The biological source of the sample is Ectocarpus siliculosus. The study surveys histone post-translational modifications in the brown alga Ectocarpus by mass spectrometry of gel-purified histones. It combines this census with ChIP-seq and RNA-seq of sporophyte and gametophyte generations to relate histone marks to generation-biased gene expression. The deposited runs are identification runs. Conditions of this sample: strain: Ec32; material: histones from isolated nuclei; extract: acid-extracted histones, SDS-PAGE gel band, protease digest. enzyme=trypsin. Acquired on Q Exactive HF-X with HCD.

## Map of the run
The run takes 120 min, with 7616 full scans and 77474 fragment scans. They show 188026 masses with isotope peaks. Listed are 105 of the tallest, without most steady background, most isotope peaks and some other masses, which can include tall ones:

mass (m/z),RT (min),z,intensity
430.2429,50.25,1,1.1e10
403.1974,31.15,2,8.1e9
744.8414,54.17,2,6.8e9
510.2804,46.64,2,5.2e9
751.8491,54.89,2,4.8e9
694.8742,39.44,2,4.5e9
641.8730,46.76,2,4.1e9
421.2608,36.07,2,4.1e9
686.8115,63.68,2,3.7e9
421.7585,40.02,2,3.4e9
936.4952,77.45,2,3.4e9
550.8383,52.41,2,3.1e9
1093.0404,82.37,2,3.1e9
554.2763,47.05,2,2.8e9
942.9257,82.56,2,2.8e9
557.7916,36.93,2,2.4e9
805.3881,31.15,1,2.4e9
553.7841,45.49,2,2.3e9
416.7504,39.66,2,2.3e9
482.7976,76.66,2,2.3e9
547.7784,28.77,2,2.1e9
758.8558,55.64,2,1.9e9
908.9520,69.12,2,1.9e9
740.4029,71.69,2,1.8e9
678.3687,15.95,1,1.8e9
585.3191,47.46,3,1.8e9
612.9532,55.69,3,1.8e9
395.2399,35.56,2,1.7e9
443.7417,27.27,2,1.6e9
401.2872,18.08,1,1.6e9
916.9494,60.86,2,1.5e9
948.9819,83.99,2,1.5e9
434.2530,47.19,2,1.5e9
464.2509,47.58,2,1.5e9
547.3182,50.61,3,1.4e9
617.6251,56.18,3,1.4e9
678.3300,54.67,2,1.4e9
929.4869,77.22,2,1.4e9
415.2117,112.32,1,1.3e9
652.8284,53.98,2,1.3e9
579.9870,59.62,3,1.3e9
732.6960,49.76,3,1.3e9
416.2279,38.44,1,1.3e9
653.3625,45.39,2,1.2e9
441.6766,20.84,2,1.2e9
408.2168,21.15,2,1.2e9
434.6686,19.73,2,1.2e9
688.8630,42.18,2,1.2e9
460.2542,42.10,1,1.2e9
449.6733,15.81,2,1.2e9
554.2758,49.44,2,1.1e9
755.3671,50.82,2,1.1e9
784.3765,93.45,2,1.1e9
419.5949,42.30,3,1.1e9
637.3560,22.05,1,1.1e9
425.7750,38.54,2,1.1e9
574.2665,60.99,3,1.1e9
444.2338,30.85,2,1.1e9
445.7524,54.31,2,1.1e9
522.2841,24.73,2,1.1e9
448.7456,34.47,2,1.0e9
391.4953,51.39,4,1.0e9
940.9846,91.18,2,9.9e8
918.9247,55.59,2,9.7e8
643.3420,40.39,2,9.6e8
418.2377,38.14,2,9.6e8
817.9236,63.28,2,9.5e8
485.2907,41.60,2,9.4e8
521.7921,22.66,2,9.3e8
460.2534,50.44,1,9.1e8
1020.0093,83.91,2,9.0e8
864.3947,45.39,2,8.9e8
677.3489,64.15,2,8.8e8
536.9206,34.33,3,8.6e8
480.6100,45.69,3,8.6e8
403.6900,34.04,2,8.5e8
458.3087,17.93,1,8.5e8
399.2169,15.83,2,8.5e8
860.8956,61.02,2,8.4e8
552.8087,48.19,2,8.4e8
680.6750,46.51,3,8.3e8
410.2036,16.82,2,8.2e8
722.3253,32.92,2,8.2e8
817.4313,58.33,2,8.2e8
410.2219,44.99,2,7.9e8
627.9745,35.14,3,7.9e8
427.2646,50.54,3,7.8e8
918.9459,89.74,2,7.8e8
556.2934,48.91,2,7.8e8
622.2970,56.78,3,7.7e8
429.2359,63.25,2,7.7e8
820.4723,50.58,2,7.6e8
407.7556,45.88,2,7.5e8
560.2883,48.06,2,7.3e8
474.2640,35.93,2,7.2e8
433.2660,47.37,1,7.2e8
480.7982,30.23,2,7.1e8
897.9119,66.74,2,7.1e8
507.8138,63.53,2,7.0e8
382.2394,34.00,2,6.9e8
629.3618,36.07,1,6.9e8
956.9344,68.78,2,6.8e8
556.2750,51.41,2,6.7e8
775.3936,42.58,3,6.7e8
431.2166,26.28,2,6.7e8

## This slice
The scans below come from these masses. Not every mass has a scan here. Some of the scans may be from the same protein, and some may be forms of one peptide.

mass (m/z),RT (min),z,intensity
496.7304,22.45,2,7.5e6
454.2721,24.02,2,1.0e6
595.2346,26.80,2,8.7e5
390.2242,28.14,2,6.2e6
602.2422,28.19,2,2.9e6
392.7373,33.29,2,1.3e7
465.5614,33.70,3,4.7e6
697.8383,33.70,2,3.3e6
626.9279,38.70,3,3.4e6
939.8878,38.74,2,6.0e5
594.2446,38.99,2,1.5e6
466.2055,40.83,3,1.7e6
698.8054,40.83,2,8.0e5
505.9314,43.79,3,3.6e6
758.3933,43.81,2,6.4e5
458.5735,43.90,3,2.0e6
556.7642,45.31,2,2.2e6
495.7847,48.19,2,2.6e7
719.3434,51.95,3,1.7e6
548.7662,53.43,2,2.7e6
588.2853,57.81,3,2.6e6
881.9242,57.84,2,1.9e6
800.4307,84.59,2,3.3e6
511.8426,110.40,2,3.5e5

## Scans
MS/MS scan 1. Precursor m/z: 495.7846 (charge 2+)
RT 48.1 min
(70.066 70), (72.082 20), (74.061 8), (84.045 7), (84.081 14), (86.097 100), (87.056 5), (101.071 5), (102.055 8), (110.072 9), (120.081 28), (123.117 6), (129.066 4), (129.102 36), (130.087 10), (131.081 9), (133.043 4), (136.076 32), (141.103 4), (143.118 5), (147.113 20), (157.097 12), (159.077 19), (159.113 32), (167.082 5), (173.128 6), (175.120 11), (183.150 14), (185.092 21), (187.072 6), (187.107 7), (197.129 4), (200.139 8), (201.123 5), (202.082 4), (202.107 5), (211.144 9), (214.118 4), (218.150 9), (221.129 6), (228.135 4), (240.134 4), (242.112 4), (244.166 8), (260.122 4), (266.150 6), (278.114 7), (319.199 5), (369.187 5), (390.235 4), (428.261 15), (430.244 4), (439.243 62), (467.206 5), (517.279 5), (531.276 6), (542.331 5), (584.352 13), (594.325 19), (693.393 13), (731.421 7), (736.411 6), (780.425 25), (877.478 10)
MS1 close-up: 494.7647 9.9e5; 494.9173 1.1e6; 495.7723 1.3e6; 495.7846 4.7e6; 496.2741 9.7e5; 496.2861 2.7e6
Marked peaks:
  147.11 y1+
  218.15 y2+
  319.20 y3+
  390.24 y4+
  594.33 y6+
  693.39 y7+
  780.43 y8+
  877.48 y9+
  439.24 y9++
  211.14 b2+
  129.10 y1-H2O+
  130.09 y1-NH3+
  200.14 y2-H2O+
  201.12 y2-NH3+
  183.15 a2+
  157.10 int(VG)
  159.11 int(SV-CO)
  167.08 int(PS-H2O)
  185.09 int(PS)
  187.11 int(SV)
  70.07 imm P
  72.08 imm V
  74.06 imm T
  84.08 imm K-NH3
  86.10 imm L/I
  120.08 imm F
Best match: IPSVGFATAK 0.99
From: Binding (Esi_0064_0015, D8LR87)

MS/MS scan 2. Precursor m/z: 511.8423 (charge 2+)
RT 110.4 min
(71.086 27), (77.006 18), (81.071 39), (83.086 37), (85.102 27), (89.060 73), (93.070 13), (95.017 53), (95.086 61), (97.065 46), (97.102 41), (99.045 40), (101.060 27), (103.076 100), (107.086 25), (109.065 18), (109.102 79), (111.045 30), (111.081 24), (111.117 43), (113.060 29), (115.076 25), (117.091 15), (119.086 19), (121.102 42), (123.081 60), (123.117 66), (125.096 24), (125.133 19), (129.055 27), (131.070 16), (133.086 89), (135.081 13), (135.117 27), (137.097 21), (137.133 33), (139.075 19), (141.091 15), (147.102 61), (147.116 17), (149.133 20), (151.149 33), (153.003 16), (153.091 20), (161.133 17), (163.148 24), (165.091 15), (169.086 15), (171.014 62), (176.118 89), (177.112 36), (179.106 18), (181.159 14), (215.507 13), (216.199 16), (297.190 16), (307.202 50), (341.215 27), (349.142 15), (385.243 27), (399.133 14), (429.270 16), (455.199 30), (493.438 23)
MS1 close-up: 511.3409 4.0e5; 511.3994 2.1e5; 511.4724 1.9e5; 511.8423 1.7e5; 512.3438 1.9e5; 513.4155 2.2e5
Marked peaks: none made
Best match: unknown

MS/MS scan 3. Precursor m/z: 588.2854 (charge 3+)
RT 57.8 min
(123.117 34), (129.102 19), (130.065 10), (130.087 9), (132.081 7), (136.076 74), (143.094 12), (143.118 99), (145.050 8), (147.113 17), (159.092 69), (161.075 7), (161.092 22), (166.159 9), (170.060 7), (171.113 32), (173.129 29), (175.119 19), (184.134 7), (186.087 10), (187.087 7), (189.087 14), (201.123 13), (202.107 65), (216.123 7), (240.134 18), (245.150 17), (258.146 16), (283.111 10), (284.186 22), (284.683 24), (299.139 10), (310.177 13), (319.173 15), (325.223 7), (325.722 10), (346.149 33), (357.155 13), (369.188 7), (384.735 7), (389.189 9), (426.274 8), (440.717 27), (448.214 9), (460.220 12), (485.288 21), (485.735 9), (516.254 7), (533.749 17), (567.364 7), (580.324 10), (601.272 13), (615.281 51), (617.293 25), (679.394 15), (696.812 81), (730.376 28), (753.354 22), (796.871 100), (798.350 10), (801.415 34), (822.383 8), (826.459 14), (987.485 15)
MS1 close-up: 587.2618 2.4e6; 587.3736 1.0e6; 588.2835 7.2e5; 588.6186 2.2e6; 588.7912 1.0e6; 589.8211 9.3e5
Marked peaks:
  175.12 y1+
  319.17 y3+
  448.21 y4+
  440.72 y7++
  533.75 y9++
  615.28 y10++
  696.81 y11++
  753.35 y12++
  796.87 y13++
  171.11 b2+
  258.15 b3+
  240.13 b3-H2O+
  143.12 a2+
  173.13 int(IS-CO)
  201.12 int(IS)
  136.08 imm Y
Best match: GISLYYADRFEEGSR 0.99
From: Binding (Esi_0064_0015, D8LR87)

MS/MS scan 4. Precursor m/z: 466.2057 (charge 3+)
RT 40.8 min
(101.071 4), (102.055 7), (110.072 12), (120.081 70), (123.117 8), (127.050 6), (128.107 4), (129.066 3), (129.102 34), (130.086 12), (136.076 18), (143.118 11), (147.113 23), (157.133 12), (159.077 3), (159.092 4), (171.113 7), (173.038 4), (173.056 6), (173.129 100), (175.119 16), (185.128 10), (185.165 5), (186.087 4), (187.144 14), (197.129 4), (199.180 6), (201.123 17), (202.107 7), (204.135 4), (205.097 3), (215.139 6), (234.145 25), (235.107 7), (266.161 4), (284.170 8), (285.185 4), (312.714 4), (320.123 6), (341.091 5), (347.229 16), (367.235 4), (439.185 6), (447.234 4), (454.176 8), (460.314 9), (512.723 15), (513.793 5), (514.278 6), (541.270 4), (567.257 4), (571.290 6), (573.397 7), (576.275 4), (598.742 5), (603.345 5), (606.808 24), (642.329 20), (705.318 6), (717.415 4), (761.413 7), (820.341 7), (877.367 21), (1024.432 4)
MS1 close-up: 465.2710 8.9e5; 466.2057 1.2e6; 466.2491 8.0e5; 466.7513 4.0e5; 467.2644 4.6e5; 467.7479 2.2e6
Marked peaks:
  147.11 y1+
  284.17 y2+
  447.23 y3+
  576.28 y4+
  705.32 y5+
  820.34 y6+
  877.37 y7+
  439.19 y7++
  1024.43 y8+
  512.72 y8++
  598.74 y10++
  201.12 b2+
  129.10 y1-H2O+
  130.09 y1-NH3+
  266.16 y2-H2O+
  173.13 a2+
  143.12 int(LG-CO)
  171.11 int(LG)
  173.06 int(GD)
  205.10 int(FG)
  320.12 int(GDF)
  102.06 imm E
  110.07 imm H
  120.08 imm F
  136.08 imm Y
Best match: SLGDFGDEEYHK 0.99
From: glucose-6-phosphate 1-epimerase (Esi_0249_0039, D7FTB9)

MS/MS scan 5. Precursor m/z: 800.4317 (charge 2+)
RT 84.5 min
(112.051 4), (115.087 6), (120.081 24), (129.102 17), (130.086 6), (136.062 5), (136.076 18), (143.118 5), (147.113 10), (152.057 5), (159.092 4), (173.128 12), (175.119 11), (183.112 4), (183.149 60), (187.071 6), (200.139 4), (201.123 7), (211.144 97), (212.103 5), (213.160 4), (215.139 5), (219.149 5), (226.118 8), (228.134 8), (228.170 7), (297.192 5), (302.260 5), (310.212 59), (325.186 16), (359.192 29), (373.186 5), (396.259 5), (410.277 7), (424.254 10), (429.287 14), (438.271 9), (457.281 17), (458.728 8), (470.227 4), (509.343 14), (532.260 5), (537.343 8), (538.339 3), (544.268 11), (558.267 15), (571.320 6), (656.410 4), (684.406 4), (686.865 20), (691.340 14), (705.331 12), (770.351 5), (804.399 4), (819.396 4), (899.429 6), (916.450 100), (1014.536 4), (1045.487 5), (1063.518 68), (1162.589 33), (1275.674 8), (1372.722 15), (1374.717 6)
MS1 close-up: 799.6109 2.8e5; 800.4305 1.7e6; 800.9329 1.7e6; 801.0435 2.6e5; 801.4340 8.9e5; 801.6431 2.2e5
Marked peaks:
  147.11 y1+
  359.19 y3+
  544.27 y5+
  691.34 y6+
  819.40 y7+
  916.45 y8+
  458.73 y8++
  1063.52 y9+
  532.26 y9++
  1162.59 y10+
  1275.67 y11+
  1372.72 y12+
  686.87 y12++
  228.13 b3+
  325.19 b4+
  438.27 b5+
  537.34 b6+
  684.41 b7+
  129.10 y1-H2O+
  130.09 y1-NH3+
  470.23 y4-NH3+
  899.43 y8-NH3+
  200.14 a3+
  297.19 a4+
  410.28 a5+
  509.34 a6+
  656.41 a7+
  183.15 int(IP-CO)
  211.14 int(IP)
  213.16 int(LV)
  226.12 int(PQ)
  310.21 int(PLV)
  373.19 int(FPQ)
  457.28 int(PLVF)
  558.27 int(PQFGQ)
  120.08 imm F
Best match: GGIPLVFPQFGQPDK 0.99
From: glucose-6-phosphate 1-epimerase (Esi_0249_0039, D7FTB9)

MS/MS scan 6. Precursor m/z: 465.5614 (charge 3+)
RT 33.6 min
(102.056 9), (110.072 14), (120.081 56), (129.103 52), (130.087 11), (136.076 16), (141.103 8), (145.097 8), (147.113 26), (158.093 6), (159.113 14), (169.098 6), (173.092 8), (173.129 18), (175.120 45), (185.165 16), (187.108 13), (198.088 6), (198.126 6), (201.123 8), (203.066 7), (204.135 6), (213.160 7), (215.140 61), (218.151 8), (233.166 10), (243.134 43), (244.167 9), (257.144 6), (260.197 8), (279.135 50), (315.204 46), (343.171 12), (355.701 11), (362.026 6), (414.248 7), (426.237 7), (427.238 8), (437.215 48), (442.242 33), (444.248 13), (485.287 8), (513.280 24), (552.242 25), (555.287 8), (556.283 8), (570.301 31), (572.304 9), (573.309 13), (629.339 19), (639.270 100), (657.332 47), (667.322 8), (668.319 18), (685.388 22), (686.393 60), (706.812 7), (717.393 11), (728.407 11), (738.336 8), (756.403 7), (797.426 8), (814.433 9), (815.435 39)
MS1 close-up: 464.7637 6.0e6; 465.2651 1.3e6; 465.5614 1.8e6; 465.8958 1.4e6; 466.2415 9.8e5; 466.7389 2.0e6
Marked peaks:
  175.12 y1+
  437.22 y3+
  552.24 y4+
  639.27 y5+
  738.34 y6+
  343.17 b3+
  442.24 b4+
  513.28 b5+
  257.14 b5++
  570.30 b6+
  657.33 b7+
  756.40 b8+
  158.09 y1-NH3+
  414.25 a4+
  485.29 a5+
  629.34 a7+
  728.41 a8+
  102.06 imm E
  120.08 imm F
Best match: RGEVAGSVSDFDR 0.99
From: Binding (Esi_0064_0015, D8LR87)
Likely co-fragmented peptide: IEIQEPAK, charge 2, m/z 464.26; its peaks: y1+ 147.11, y2+ 218.15, b2+ 243.13, y3+ 315.20, y4+ 444.25, y5+ 572.30, y6+ 685.39, y7+ 814.43

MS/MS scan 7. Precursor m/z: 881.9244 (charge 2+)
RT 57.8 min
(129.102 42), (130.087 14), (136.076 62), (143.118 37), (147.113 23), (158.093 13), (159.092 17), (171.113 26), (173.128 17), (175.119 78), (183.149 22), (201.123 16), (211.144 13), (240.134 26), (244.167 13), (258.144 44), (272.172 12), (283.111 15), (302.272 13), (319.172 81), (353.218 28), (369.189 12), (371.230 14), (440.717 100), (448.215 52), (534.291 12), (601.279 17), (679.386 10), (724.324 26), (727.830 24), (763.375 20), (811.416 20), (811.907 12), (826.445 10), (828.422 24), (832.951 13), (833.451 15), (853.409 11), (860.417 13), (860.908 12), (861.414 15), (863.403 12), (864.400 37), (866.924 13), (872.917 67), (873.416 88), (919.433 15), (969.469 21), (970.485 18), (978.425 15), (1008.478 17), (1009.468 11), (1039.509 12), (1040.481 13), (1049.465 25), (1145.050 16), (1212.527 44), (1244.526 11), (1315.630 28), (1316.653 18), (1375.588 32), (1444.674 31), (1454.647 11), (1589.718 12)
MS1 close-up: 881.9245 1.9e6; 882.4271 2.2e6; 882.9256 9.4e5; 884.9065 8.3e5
Same neutral mass as scan 3, in a different charge state and at about the same time. Recurring here: that scan's b2+, b3+, y1+, y3+, y4+ and y7++.
Marked peaks:
  175.12 y1+
  319.17 y3+
  448.22 y4+
  724.32 y6+
  440.72 y7++
  853.41 y14++
  171.11 b2+
  258.14 b3+
  371.23 b4+
  534.29 b5+
  1315.63 b11+
  1444.67 b12+
  158.09 y1-NH3+
  863.40 y7-NH3+
  978.43 y8-NH3+
  1049.47 y9-NH3+
  1212.53 y10-NH3+
  1375.59 y11-NH3+
  240.13 b3-H2O+
  353.22 b4-H2O+
  143.12 a2+
  872.92 parent-H2O++
  873.42 parent-NH3++
  173.13 int(IS-CO)
  201.12 int(IS)
  136.08 imm Y
Best match: GISLYYADRFEEGSR 0.99
From: Binding (Esi_0064_0015, D8LR87)

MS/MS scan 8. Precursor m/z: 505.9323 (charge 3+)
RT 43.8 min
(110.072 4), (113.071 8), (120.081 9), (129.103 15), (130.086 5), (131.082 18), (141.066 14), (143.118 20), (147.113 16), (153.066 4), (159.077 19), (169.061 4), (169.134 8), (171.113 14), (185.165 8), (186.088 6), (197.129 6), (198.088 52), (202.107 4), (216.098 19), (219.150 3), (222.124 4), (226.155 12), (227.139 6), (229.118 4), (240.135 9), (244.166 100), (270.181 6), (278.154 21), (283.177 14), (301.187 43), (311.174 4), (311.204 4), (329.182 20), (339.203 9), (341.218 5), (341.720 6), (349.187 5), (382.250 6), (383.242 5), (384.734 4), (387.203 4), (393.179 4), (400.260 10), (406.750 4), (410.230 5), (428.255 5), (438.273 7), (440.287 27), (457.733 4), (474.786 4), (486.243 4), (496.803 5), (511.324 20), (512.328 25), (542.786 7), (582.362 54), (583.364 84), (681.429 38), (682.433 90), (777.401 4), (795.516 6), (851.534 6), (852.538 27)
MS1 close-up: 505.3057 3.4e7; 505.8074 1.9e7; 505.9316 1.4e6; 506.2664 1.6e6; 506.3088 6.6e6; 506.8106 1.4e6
Marked peaks:
  147.11 y1+
  777.40 y7+
  457.73 y8++
  486.24 y9++
  542.79 y10++
  186.09 b2+
  129.10 y1-H2O+
  130.09 y1-NH3+
  169.06 b2-NH3+
  110.07 imm H
  120.08 imm F
Best match: ANFVLGHSEETLAK 0.90
From: glucose-6-phosphate 1-epimerase (Esi_0249_0039, D7FTB9)
Likely co-fragmented peptide: GTGLVAAPVPK, charge 2, m/z 505.31; its peaks: b2+ 159.08, b3+ 216.10, y2+ 244.17, b4+ 329.18, b5+ 428.26, y4+ 440.29, y5+ 511.32, y6+ 582.36, y7+ 681.43, y9+ 851.53

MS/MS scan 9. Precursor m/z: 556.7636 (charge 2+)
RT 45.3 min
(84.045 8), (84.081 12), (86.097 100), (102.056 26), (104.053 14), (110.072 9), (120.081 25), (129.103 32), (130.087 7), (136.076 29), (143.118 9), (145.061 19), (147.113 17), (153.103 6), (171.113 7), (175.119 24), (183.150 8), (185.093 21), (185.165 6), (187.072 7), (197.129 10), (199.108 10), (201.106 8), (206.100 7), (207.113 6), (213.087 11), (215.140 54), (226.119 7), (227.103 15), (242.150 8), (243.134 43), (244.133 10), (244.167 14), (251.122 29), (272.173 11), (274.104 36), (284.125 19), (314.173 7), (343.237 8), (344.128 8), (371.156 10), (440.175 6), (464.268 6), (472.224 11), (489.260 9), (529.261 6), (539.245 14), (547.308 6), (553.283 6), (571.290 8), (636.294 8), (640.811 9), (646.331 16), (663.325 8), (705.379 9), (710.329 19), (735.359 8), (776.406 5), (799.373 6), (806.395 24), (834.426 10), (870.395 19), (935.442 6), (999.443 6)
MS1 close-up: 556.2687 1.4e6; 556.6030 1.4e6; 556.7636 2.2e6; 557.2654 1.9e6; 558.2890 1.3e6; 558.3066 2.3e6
Marked peaks:
  175.12 y1+
  489.26 y3+
  636.29 y4+
  870.40 y6+
  999.44 y7+
  243.13 b2+
  314.17 b3+
  735.36 y5-CH4SO+
  806.40 y6-CH4SO+
  935.44 y7-CH4SO+
  215.14 a2+
  84.05 imm E-H2O
  86.10 imm L/I
  102.06 imm E
  104.05 imm M
  136.08 imm Y
Best match: LEAYM[Oxidation]WQR 0.99
From: Binding (Esi_0064_0015, D8LR87)

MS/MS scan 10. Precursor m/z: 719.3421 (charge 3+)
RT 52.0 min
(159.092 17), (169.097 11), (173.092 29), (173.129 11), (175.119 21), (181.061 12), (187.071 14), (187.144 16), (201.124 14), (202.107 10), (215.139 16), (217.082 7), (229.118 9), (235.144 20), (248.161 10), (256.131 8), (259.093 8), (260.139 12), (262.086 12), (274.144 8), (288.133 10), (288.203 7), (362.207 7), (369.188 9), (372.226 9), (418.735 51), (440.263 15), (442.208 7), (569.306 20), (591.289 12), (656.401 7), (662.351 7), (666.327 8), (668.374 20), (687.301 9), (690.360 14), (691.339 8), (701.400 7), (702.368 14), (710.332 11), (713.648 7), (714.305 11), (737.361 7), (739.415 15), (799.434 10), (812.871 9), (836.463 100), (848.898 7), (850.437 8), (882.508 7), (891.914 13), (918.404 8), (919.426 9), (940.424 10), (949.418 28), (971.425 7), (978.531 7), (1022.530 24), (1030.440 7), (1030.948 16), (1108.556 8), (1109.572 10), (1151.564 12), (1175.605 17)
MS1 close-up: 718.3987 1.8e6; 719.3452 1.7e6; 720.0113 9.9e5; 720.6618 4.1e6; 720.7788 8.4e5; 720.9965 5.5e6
Marked peaks:
  440.26 y4+
  569.31 y5+
  668.37 y6+
  739.42 y7+
  836.46 y8+
  418.74 y8++
  1022.53 y10+
  1151.56 y11+
  848.90 y16++
  173.09 b2+
  274.14 b3+
  256.13 b3-H2O+
  442.21 b4-H2O+
  591.29 int(PAVEGH)
  159.09 imm W
Best match: TATWSLSEEEGEPAVEGHVK 0.99
From: glucose-6-phosphate 1-epimerase (Esi_0249_0039, D7FTB9)

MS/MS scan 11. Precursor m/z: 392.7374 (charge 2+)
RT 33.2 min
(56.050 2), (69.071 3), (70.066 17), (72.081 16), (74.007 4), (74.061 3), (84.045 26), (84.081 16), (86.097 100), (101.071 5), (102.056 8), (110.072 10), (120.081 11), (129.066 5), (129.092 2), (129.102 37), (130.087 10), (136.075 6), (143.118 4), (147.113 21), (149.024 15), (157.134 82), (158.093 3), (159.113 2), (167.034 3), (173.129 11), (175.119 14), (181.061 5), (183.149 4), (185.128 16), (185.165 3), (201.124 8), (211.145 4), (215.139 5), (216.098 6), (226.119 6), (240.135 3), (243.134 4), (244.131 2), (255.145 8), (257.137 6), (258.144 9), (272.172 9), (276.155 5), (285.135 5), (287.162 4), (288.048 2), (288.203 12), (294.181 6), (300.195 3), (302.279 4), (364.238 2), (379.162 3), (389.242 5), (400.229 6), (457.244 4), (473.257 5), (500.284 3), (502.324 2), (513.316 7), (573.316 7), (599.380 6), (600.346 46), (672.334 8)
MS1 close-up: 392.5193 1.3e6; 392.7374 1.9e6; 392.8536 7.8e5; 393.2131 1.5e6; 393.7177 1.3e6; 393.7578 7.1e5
Marked peaks:
  175.12 y1+
  272.17 y2+
  400.23 y3+
  513.32 y4+
  600.35 y5+
  185.13 b2+
  158.09 y1-NH3+
  255.15 y2-NH3+
  157.13 a2+
  173.13 int(IS-CO)
  201.12 int(IS)
  226.12 int(QP)
  70.07 imm P
  84.05 imm Q-NH3
  86.10 imm L/I
  101.07 imm Q
Best match: AISLQPR 0.80 / another sequence or form 0.20
From: Binding (Esi_0064_0015, D8LR87), if the peptide is right

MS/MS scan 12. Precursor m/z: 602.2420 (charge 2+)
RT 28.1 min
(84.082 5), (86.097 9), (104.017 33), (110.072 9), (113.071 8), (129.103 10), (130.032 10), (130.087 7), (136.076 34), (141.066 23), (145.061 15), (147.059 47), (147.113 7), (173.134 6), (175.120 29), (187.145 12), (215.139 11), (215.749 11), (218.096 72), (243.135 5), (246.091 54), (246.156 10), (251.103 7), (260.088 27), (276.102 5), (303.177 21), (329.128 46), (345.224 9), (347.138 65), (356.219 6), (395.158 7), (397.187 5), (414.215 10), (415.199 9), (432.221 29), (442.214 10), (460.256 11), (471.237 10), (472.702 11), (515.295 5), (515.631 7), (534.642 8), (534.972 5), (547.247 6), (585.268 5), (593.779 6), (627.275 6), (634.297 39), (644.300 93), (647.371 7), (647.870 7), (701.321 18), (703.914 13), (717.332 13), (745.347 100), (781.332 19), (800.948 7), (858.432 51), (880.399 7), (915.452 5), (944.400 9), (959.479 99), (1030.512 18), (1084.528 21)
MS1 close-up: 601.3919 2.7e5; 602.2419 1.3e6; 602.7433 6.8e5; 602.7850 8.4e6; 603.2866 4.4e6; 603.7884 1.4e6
Marked peaks:
  175.12 y1+
  246.16 y2+
  345.22 y3+
  460.26 y4+
  634.30 y5+
  781.33 y6+
  944.40 y7+
  472.70 y7++
  145.06 b2+
  260.09 b3+
  717.33 y6-CH4SO+
  880.40 y7-CH4SO+
  136.08 imm Y
Best match: SGDYM[Oxidation]C[Propionamide]DVAR 0.90
From: Binding (Esi_0064_0015, D8LR87)

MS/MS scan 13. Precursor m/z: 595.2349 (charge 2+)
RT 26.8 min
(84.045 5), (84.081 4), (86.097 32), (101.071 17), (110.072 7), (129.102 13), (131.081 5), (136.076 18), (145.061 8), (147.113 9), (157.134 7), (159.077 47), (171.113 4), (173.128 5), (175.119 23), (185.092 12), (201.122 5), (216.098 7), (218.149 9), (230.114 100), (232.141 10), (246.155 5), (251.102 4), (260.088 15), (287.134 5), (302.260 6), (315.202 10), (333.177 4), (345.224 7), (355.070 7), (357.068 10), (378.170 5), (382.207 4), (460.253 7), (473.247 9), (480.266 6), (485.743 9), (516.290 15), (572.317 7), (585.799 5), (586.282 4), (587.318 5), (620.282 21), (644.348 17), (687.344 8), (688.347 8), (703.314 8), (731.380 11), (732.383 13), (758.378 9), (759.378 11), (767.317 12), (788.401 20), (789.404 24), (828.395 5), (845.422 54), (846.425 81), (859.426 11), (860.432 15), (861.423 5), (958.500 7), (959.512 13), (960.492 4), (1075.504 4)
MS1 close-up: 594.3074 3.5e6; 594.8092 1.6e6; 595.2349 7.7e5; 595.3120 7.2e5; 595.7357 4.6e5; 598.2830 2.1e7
Against scan 12, this peptide measures about 14.01 Da lighter. Shared peaks include that scan's b2+, b3+, y1+, y2+, y3+ and y4+. Moved by the same mass: that scan's y5+ to 620.28, y6+ to 767.32.
Marked peaks:
  175.12 y1+
  246.16 y2+
  345.22 y3+
  460.25 y4+
  620.28 y5+
  767.32 y6+
  145.06 b2+
  260.09 b3+
  703.31 y6-CH4SO+
  136.08 imm Y
Best match: SGDYM[Oxidation]C[Carbamidomethyl]DVAR 0.90
From: Binding (Esi_0064_0015, D8LR87)
Likely co-fragmented peptide: LSQTADVNSPR, charge 2, m/z 594.31; its peaks: b2+ 201.12, y4+ 473.25, y5+ 572.32, y6+ 687.34, y7+ 758.38, y8+ 859.43

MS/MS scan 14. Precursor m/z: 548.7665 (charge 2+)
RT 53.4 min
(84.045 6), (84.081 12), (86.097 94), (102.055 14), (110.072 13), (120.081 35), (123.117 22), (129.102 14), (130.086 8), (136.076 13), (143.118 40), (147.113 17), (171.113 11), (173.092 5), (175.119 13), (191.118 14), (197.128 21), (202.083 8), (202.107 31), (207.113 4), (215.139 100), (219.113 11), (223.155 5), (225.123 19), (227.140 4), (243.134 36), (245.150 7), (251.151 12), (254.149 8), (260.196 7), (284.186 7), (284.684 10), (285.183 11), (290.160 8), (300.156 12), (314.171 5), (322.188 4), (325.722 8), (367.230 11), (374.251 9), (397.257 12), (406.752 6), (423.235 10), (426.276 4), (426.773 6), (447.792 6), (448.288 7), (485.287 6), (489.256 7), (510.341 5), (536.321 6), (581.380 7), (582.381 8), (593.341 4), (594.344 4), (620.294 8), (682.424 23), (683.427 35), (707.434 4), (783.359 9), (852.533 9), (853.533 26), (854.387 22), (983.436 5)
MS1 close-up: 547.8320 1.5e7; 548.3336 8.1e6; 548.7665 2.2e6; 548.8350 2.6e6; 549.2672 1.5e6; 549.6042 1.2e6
Against scan 9, this peptide measures about 15.99 Da lighter. Shared peaks include that scan's b2+, b3+, y1+ and y3+. Moved by the same mass: scan 9's y4+ to 620.29, y7+ to 983.44.
Marked peaks:
  175.12 y1+
  489.26 y3+
  620.29 y4+
  783.36 y5+
  983.44 y7+
  243.13 b2+
  314.17 b3+
  225.12 b2-H2O+
  215.14 a2+
  84.05 imm E-H2O
  86.10 imm L/I
  102.06 imm E
  136.08 imm Y
Best match: LEAYMWQR 0.99
From: Binding (Esi_0064_0015, D8LR87)
Likely co-fragmented peptide: ELGITALHIK, charge 2, m/z 547.83; its peaks: y1+ 147.11, y2+ 260.20, b3+ 300.16, y3+ 397.26, y4+ 510.34, y5+ 581.38, y6+ 682.42, y8+ 852.53

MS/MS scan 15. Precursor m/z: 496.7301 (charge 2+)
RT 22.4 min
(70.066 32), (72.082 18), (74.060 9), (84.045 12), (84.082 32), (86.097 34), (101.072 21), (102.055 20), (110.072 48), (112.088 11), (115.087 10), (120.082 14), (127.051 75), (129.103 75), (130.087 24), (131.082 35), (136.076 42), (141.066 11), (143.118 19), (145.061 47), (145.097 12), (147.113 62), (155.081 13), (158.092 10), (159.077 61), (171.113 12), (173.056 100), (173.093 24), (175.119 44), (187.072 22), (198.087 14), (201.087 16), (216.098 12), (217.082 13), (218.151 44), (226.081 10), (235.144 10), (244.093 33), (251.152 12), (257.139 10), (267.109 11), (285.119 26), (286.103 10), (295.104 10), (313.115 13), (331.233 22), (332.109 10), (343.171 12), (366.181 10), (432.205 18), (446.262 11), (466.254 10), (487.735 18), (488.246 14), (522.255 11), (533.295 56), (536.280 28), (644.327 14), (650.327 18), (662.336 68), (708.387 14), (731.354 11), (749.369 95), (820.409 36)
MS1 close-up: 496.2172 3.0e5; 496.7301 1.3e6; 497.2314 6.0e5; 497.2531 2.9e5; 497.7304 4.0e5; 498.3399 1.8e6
Marked peaks:
  147.11 y1+
  218.15 y2+
  331.23 y3+
  446.26 y4+
  533.30 y5+
  662.34 y6+
  749.37 y7+
  820.41 y8+
  173.06 b2+
  244.09 b3+
  129.10 y1-H2O+
  130.09 y1-NH3+
  644.33 y6-H2O+
  731.35 y7-H2O+
  366.18 y7-H2O++
  226.08 b3-H2O+
  313.12 b4-H2O+
  145.06 a2+
  216.10 a3+
  131.08 int(AS-CO)
  141.07 int(AS-H2O)
  159.08 int(AS)
  187.07 int(DA)
  217.08 int(SE)
  332.11 int(ESD)
  84.05 imm E-H2O
  84.08 imm K-NH3
  86.10 imm L/I
  102.06 imm E
Best match: GDASESDLAK 0.99
From: Binding (Esi_0064_0015, D8LR87)

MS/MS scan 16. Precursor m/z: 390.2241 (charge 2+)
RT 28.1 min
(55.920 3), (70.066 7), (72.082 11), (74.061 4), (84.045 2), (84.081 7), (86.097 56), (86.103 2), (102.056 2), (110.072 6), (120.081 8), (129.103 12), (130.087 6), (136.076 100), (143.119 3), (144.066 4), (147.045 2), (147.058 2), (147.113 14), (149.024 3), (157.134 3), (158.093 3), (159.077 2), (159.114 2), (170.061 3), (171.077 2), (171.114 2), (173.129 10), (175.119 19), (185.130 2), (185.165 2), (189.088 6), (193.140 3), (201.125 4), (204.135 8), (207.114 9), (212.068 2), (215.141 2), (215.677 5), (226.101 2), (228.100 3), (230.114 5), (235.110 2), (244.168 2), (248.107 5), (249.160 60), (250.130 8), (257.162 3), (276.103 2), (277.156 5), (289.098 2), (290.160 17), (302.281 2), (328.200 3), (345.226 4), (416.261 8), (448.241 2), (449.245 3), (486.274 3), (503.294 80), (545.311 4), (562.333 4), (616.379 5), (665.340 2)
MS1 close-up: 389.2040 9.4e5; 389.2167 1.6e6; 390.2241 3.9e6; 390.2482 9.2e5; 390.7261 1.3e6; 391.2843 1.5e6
Marked peaks:
  175.12 y1+
  345.23 y3+
  416.26 y4+
  503.29 y5+
  616.38 y6+
  277.16 b2+
  158.09 y1-NH3+
  257.16 y2-NH3+
  328.20 y3-NH3+
  249.16 a2+
  143.12 int(AV-CO)
  159.08 int(SA)
  171.11 int(AV)
  173.13 int(IS-CO)
  201.13 int(IS)
  230.11 int(SAA)
  72.08 imm V
  86.10 imm L/I
  136.08 imm Y
Best match: YISAAVR 0.98
From: Binding (Esi_0064_0015, D8LR87)

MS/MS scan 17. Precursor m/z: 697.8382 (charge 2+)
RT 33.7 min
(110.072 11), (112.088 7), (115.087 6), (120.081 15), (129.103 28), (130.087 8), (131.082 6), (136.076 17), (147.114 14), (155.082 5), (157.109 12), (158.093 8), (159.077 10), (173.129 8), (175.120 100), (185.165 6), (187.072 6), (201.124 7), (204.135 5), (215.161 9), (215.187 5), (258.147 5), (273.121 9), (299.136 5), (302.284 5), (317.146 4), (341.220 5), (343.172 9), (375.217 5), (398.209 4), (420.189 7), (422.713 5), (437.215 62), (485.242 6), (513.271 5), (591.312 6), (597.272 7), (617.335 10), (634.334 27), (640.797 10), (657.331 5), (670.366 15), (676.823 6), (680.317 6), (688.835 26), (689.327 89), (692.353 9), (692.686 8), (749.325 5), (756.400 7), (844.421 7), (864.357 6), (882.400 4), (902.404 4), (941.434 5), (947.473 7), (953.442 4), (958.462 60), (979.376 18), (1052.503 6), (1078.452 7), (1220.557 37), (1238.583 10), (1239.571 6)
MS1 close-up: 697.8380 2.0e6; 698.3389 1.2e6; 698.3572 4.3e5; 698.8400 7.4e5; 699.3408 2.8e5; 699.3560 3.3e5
Same neutral mass as scan 6, at another charge and at about the same time. Shared peaks include that scan's b3+, b5+, b7+, b8+, y1+ and y3+.
Marked peaks:
  175.12 y1+
  437.22 y3+
  882.40 y8+
  953.44 y9+
  1052.50 y10+
  1238.58 y12+
  343.17 b3+
  513.27 b5+
  657.33 b7+
  756.40 b8+
  958.46 b10+
  1220.56 b12+
  157.11 y1-H2O+
  158.09 y1-NH3+
  273.12 y2-NH3+
  420.19 y3-NH3+
  941.43 b10-NH3+
  688.84 parent-H2O++
  689.33 parent-NH3++
  159.08 int(GE-CO)
  187.07 int(GE)
  112.09 imm R-NH3
  120.08 imm F
Best match: RGEVAGSVSDFDR 0.99
From: Binding (Esi_0064_0015, D8LR87)

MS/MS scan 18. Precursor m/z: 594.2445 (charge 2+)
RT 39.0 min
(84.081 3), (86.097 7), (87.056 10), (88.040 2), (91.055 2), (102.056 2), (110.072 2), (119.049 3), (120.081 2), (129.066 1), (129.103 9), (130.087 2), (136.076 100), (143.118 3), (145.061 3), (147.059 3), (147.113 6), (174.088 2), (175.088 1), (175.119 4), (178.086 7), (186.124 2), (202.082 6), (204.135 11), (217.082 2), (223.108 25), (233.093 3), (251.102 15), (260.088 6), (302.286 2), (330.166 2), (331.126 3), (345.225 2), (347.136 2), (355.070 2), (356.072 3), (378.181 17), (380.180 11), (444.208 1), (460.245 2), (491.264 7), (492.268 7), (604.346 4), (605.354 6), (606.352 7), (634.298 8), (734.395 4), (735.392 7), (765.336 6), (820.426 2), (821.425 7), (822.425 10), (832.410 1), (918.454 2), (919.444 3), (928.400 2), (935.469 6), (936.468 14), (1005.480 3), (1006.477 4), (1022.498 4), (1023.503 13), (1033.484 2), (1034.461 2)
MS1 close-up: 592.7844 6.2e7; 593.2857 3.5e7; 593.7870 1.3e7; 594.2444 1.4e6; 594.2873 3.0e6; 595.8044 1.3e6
Against scan 12, the neutral mass is about 15.99 Da lighter. Recurring here: that scan's b2+, b3+, y1+, y3+ and y5+. Moved by the same mass: scan 12's y6+ to 765.34, y7+ to 928.40.
Marked peaks:
  175.12 y1+
  345.23 y3+
  634.30 y5+
  765.34 y6+
  928.40 y7+
  145.06 b2+
  260.09 b3+
  88.04 imm D
  136.08 imm Y
Best match: SGDYMC[Propionamide]DVAR 0.75 / another sequence or form 0.25
From: Binding (Esi_0064_0015, D8LR87), if the peptide is right

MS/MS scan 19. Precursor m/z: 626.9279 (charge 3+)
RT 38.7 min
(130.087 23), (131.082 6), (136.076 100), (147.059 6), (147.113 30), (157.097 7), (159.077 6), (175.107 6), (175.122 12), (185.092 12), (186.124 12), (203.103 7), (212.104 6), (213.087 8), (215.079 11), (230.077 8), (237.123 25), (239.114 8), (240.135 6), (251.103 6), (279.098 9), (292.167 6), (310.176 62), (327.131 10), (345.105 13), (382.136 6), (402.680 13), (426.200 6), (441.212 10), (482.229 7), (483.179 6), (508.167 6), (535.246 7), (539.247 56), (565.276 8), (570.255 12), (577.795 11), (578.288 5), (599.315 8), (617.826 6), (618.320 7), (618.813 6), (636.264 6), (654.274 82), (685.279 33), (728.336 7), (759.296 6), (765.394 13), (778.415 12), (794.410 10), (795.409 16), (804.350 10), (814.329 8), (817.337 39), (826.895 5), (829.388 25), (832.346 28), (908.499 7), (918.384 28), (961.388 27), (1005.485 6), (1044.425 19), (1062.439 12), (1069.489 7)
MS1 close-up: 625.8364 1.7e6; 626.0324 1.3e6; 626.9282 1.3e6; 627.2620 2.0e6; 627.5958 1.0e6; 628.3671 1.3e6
Marked peaks:
  147.11 y1+
  310.18 y2+
  482.23 y4+
  539.25 y5+
  654.27 y6+
  817.34 y7+
  918.38 y8+
  203.10 b2+
  441.21 b4+
  570.26 b5+
  685.28 b6+
  832.35 b7+
  961.39 b8+
  1062.44 b9+
  130.09 y1-NH3+
  292.17 y2-H2O+
  636.26 y6-H2O+
  185.09 b2-H2O+
  212.10 b4-H2O++
  1044.43 b9-H2O+
  175.11 a2+
  804.35 a7+
  230.08 int(DGG)
  239.11 int(TH)
  251.10 int(YD-CO)
  279.10 int(YD)
  345.11 int(DGGD)
  382.14 int(HED)
  136.08 imm Y
Best match: TTTHEDFETYDGGDYK 0.99
From: Binding (Esi_0064_0015, D8LR87)

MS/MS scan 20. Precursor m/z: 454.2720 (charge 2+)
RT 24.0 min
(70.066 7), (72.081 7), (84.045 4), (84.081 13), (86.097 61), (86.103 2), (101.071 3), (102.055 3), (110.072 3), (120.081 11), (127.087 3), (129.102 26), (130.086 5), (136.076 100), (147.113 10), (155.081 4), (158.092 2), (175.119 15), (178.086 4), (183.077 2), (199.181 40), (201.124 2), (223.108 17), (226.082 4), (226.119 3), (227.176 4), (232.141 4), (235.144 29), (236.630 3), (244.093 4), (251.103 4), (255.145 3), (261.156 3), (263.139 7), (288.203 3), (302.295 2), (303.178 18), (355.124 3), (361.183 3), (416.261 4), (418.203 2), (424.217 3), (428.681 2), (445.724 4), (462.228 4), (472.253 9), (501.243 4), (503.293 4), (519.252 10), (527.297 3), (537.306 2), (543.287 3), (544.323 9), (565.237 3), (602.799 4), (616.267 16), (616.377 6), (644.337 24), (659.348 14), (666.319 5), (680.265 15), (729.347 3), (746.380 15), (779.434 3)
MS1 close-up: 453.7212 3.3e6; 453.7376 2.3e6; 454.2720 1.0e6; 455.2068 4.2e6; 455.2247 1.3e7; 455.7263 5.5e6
Relative to scan 16, this peptide measures about 128.10 Da heavier. The peaks in common include scan 16's y1+, y4+, y5+ and y6+.
Marked peaks:
  175.12 y1+
  416.26 y4+
  503.29 y5+
  616.38 y6+
  779.43 y7+
  158.09 y1-NH3+
  72.08 imm V
  84.08 imm K-NH3
  86.10 imm L/I
  136.08 imm Y
Best match: KYISAAVR 0.85 / another sequence or form 0.15
From: Binding (Esi_0064_0015, D8LR87)
Likely co-fragmented peptide: ENFGTEGR, charge 2, m/z 455.21; its peaks: y2+ 232.14, b2+ 244.09, y3+ 361.18, y4+ 462.23, y5+ 519.25, y6+ 666.32

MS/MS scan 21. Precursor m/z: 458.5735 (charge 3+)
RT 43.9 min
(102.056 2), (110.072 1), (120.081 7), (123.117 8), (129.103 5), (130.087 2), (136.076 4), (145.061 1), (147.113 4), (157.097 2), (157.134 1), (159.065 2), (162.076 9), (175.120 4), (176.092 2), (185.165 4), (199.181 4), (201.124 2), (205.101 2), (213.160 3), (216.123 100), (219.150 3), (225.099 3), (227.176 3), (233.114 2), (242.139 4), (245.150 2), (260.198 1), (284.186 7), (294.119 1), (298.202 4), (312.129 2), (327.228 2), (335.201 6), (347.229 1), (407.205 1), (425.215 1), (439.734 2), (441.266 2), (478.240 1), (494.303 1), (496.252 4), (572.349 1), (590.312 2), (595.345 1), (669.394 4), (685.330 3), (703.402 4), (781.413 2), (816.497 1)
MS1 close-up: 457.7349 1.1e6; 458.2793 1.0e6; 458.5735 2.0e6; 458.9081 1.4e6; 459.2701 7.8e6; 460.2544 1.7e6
Marked peaks:
  147.11 y1+
  260.20 y2+
  347.23 y3+
  494.30 y4+
  595.35 y5+
  781.41 y7+
  439.73 y8++
  225.10 b2+
  312.13 b3+
  425.22 b4+
  496.25 b5+
  129.10 y1-H2O+
  130.09 y1-NH3+
  294.12 b3-H2O+
  407.21 b4-H2O+
  478.24 b5-H2O+
  102.06 imm E
  110.07 imm H
  120.08 imm F
Best match: SHSIAPGETFSLK 0.90
From: glucose-6-phosphate 1-epimerase (Esi_0249_0039, D7FTB9)

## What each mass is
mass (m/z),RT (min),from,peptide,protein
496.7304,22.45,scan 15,GDASESDLAK,Binding (D8LR87)
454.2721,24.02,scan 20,KYISAAVR,Binding (D8LR87)
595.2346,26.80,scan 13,SGDYM[Oxidation]C[Carbamidomethyl]DVAR,Binding (D8LR87)
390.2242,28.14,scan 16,YISAAVR,Binding (D8LR87)
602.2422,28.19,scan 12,SGDYM[Oxidation]C[Propionamide]DVAR,Binding (D8LR87)
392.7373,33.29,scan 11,AISLQPR (uncertain),"Binding (D8LR87), if the peptide is right"
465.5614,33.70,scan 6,RGEVAGSVSDFDR,Binding (D8LR87)
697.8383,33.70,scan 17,RGEVAGSVSDFDR,Binding (D8LR87)
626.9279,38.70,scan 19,TTTHEDFETYDGGDYK,Binding (D8LR87)
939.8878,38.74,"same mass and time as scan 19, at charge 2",TTTHEDFETYDGGDYK,Binding (D8LR87)
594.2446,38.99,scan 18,SGDYMC[Propionamide]DVAR (uncertain),"Binding (D8LR87), if the peptide is right"
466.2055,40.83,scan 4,SLGDFGDEEYHK,glucose-6-phosphate 1-epimerase (D7FTB9)
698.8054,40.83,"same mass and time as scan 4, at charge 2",SLGDFGDEEYHK,glucose-6-phosphate 1-epimerase (D7FTB9)
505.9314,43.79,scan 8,ANFVLGHSEETLAK,glucose-6-phosphate 1-epimerase (D7FTB9)
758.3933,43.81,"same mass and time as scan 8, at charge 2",ANFVLGHSEETLAK,glucose-6-phosphate 1-epimerase (D7FTB9)
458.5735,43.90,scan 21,SHSIAPGETFSLK,glucose-6-phosphate 1-epimerase (D7FTB9)
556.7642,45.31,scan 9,LEAYM[Oxidation]WQR,Binding (D8LR87)
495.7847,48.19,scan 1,IPSVGFATAK,Binding (D8LR87)
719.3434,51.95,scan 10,TATWSLSEEEGEPAVEGHVK,glucose-6-phosphate 1-epimerase (D7FTB9)
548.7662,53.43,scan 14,LEAYMWQR,Binding (D8LR87)
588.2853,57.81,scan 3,GISLYYADRFEEGSR,Binding (D8LR87)
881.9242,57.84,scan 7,GISLYYADRFEEGSR,Binding (D8LR87)
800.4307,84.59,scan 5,GGIPLVFPQFGQPDK,glucose-6-phosphate 1-epimerase (D7FTB9)
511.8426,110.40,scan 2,no label,-

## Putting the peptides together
- Scans 1, 3, 6, 7, 9, 12, 13, 14, 15, 16, 17, 19 and 20: 9 peptides of Binding (Esi_0064_0015, D8LR87). These scans cover residues 2-17, 29-41, 49-71, 97-106, 129-138, 178-185 and 191-200 of its 208 residues. Scans 11 and 18 may belong here too.
- Scans 4, 5, 8, 10 and 21: 5 peptides of glucose-6-phosphate 1-epimerase (Esi_0249_0039, D7FTB9). These scans cover residues 63-77, 87-120, 254-265 and 277-289 of its 294 residues.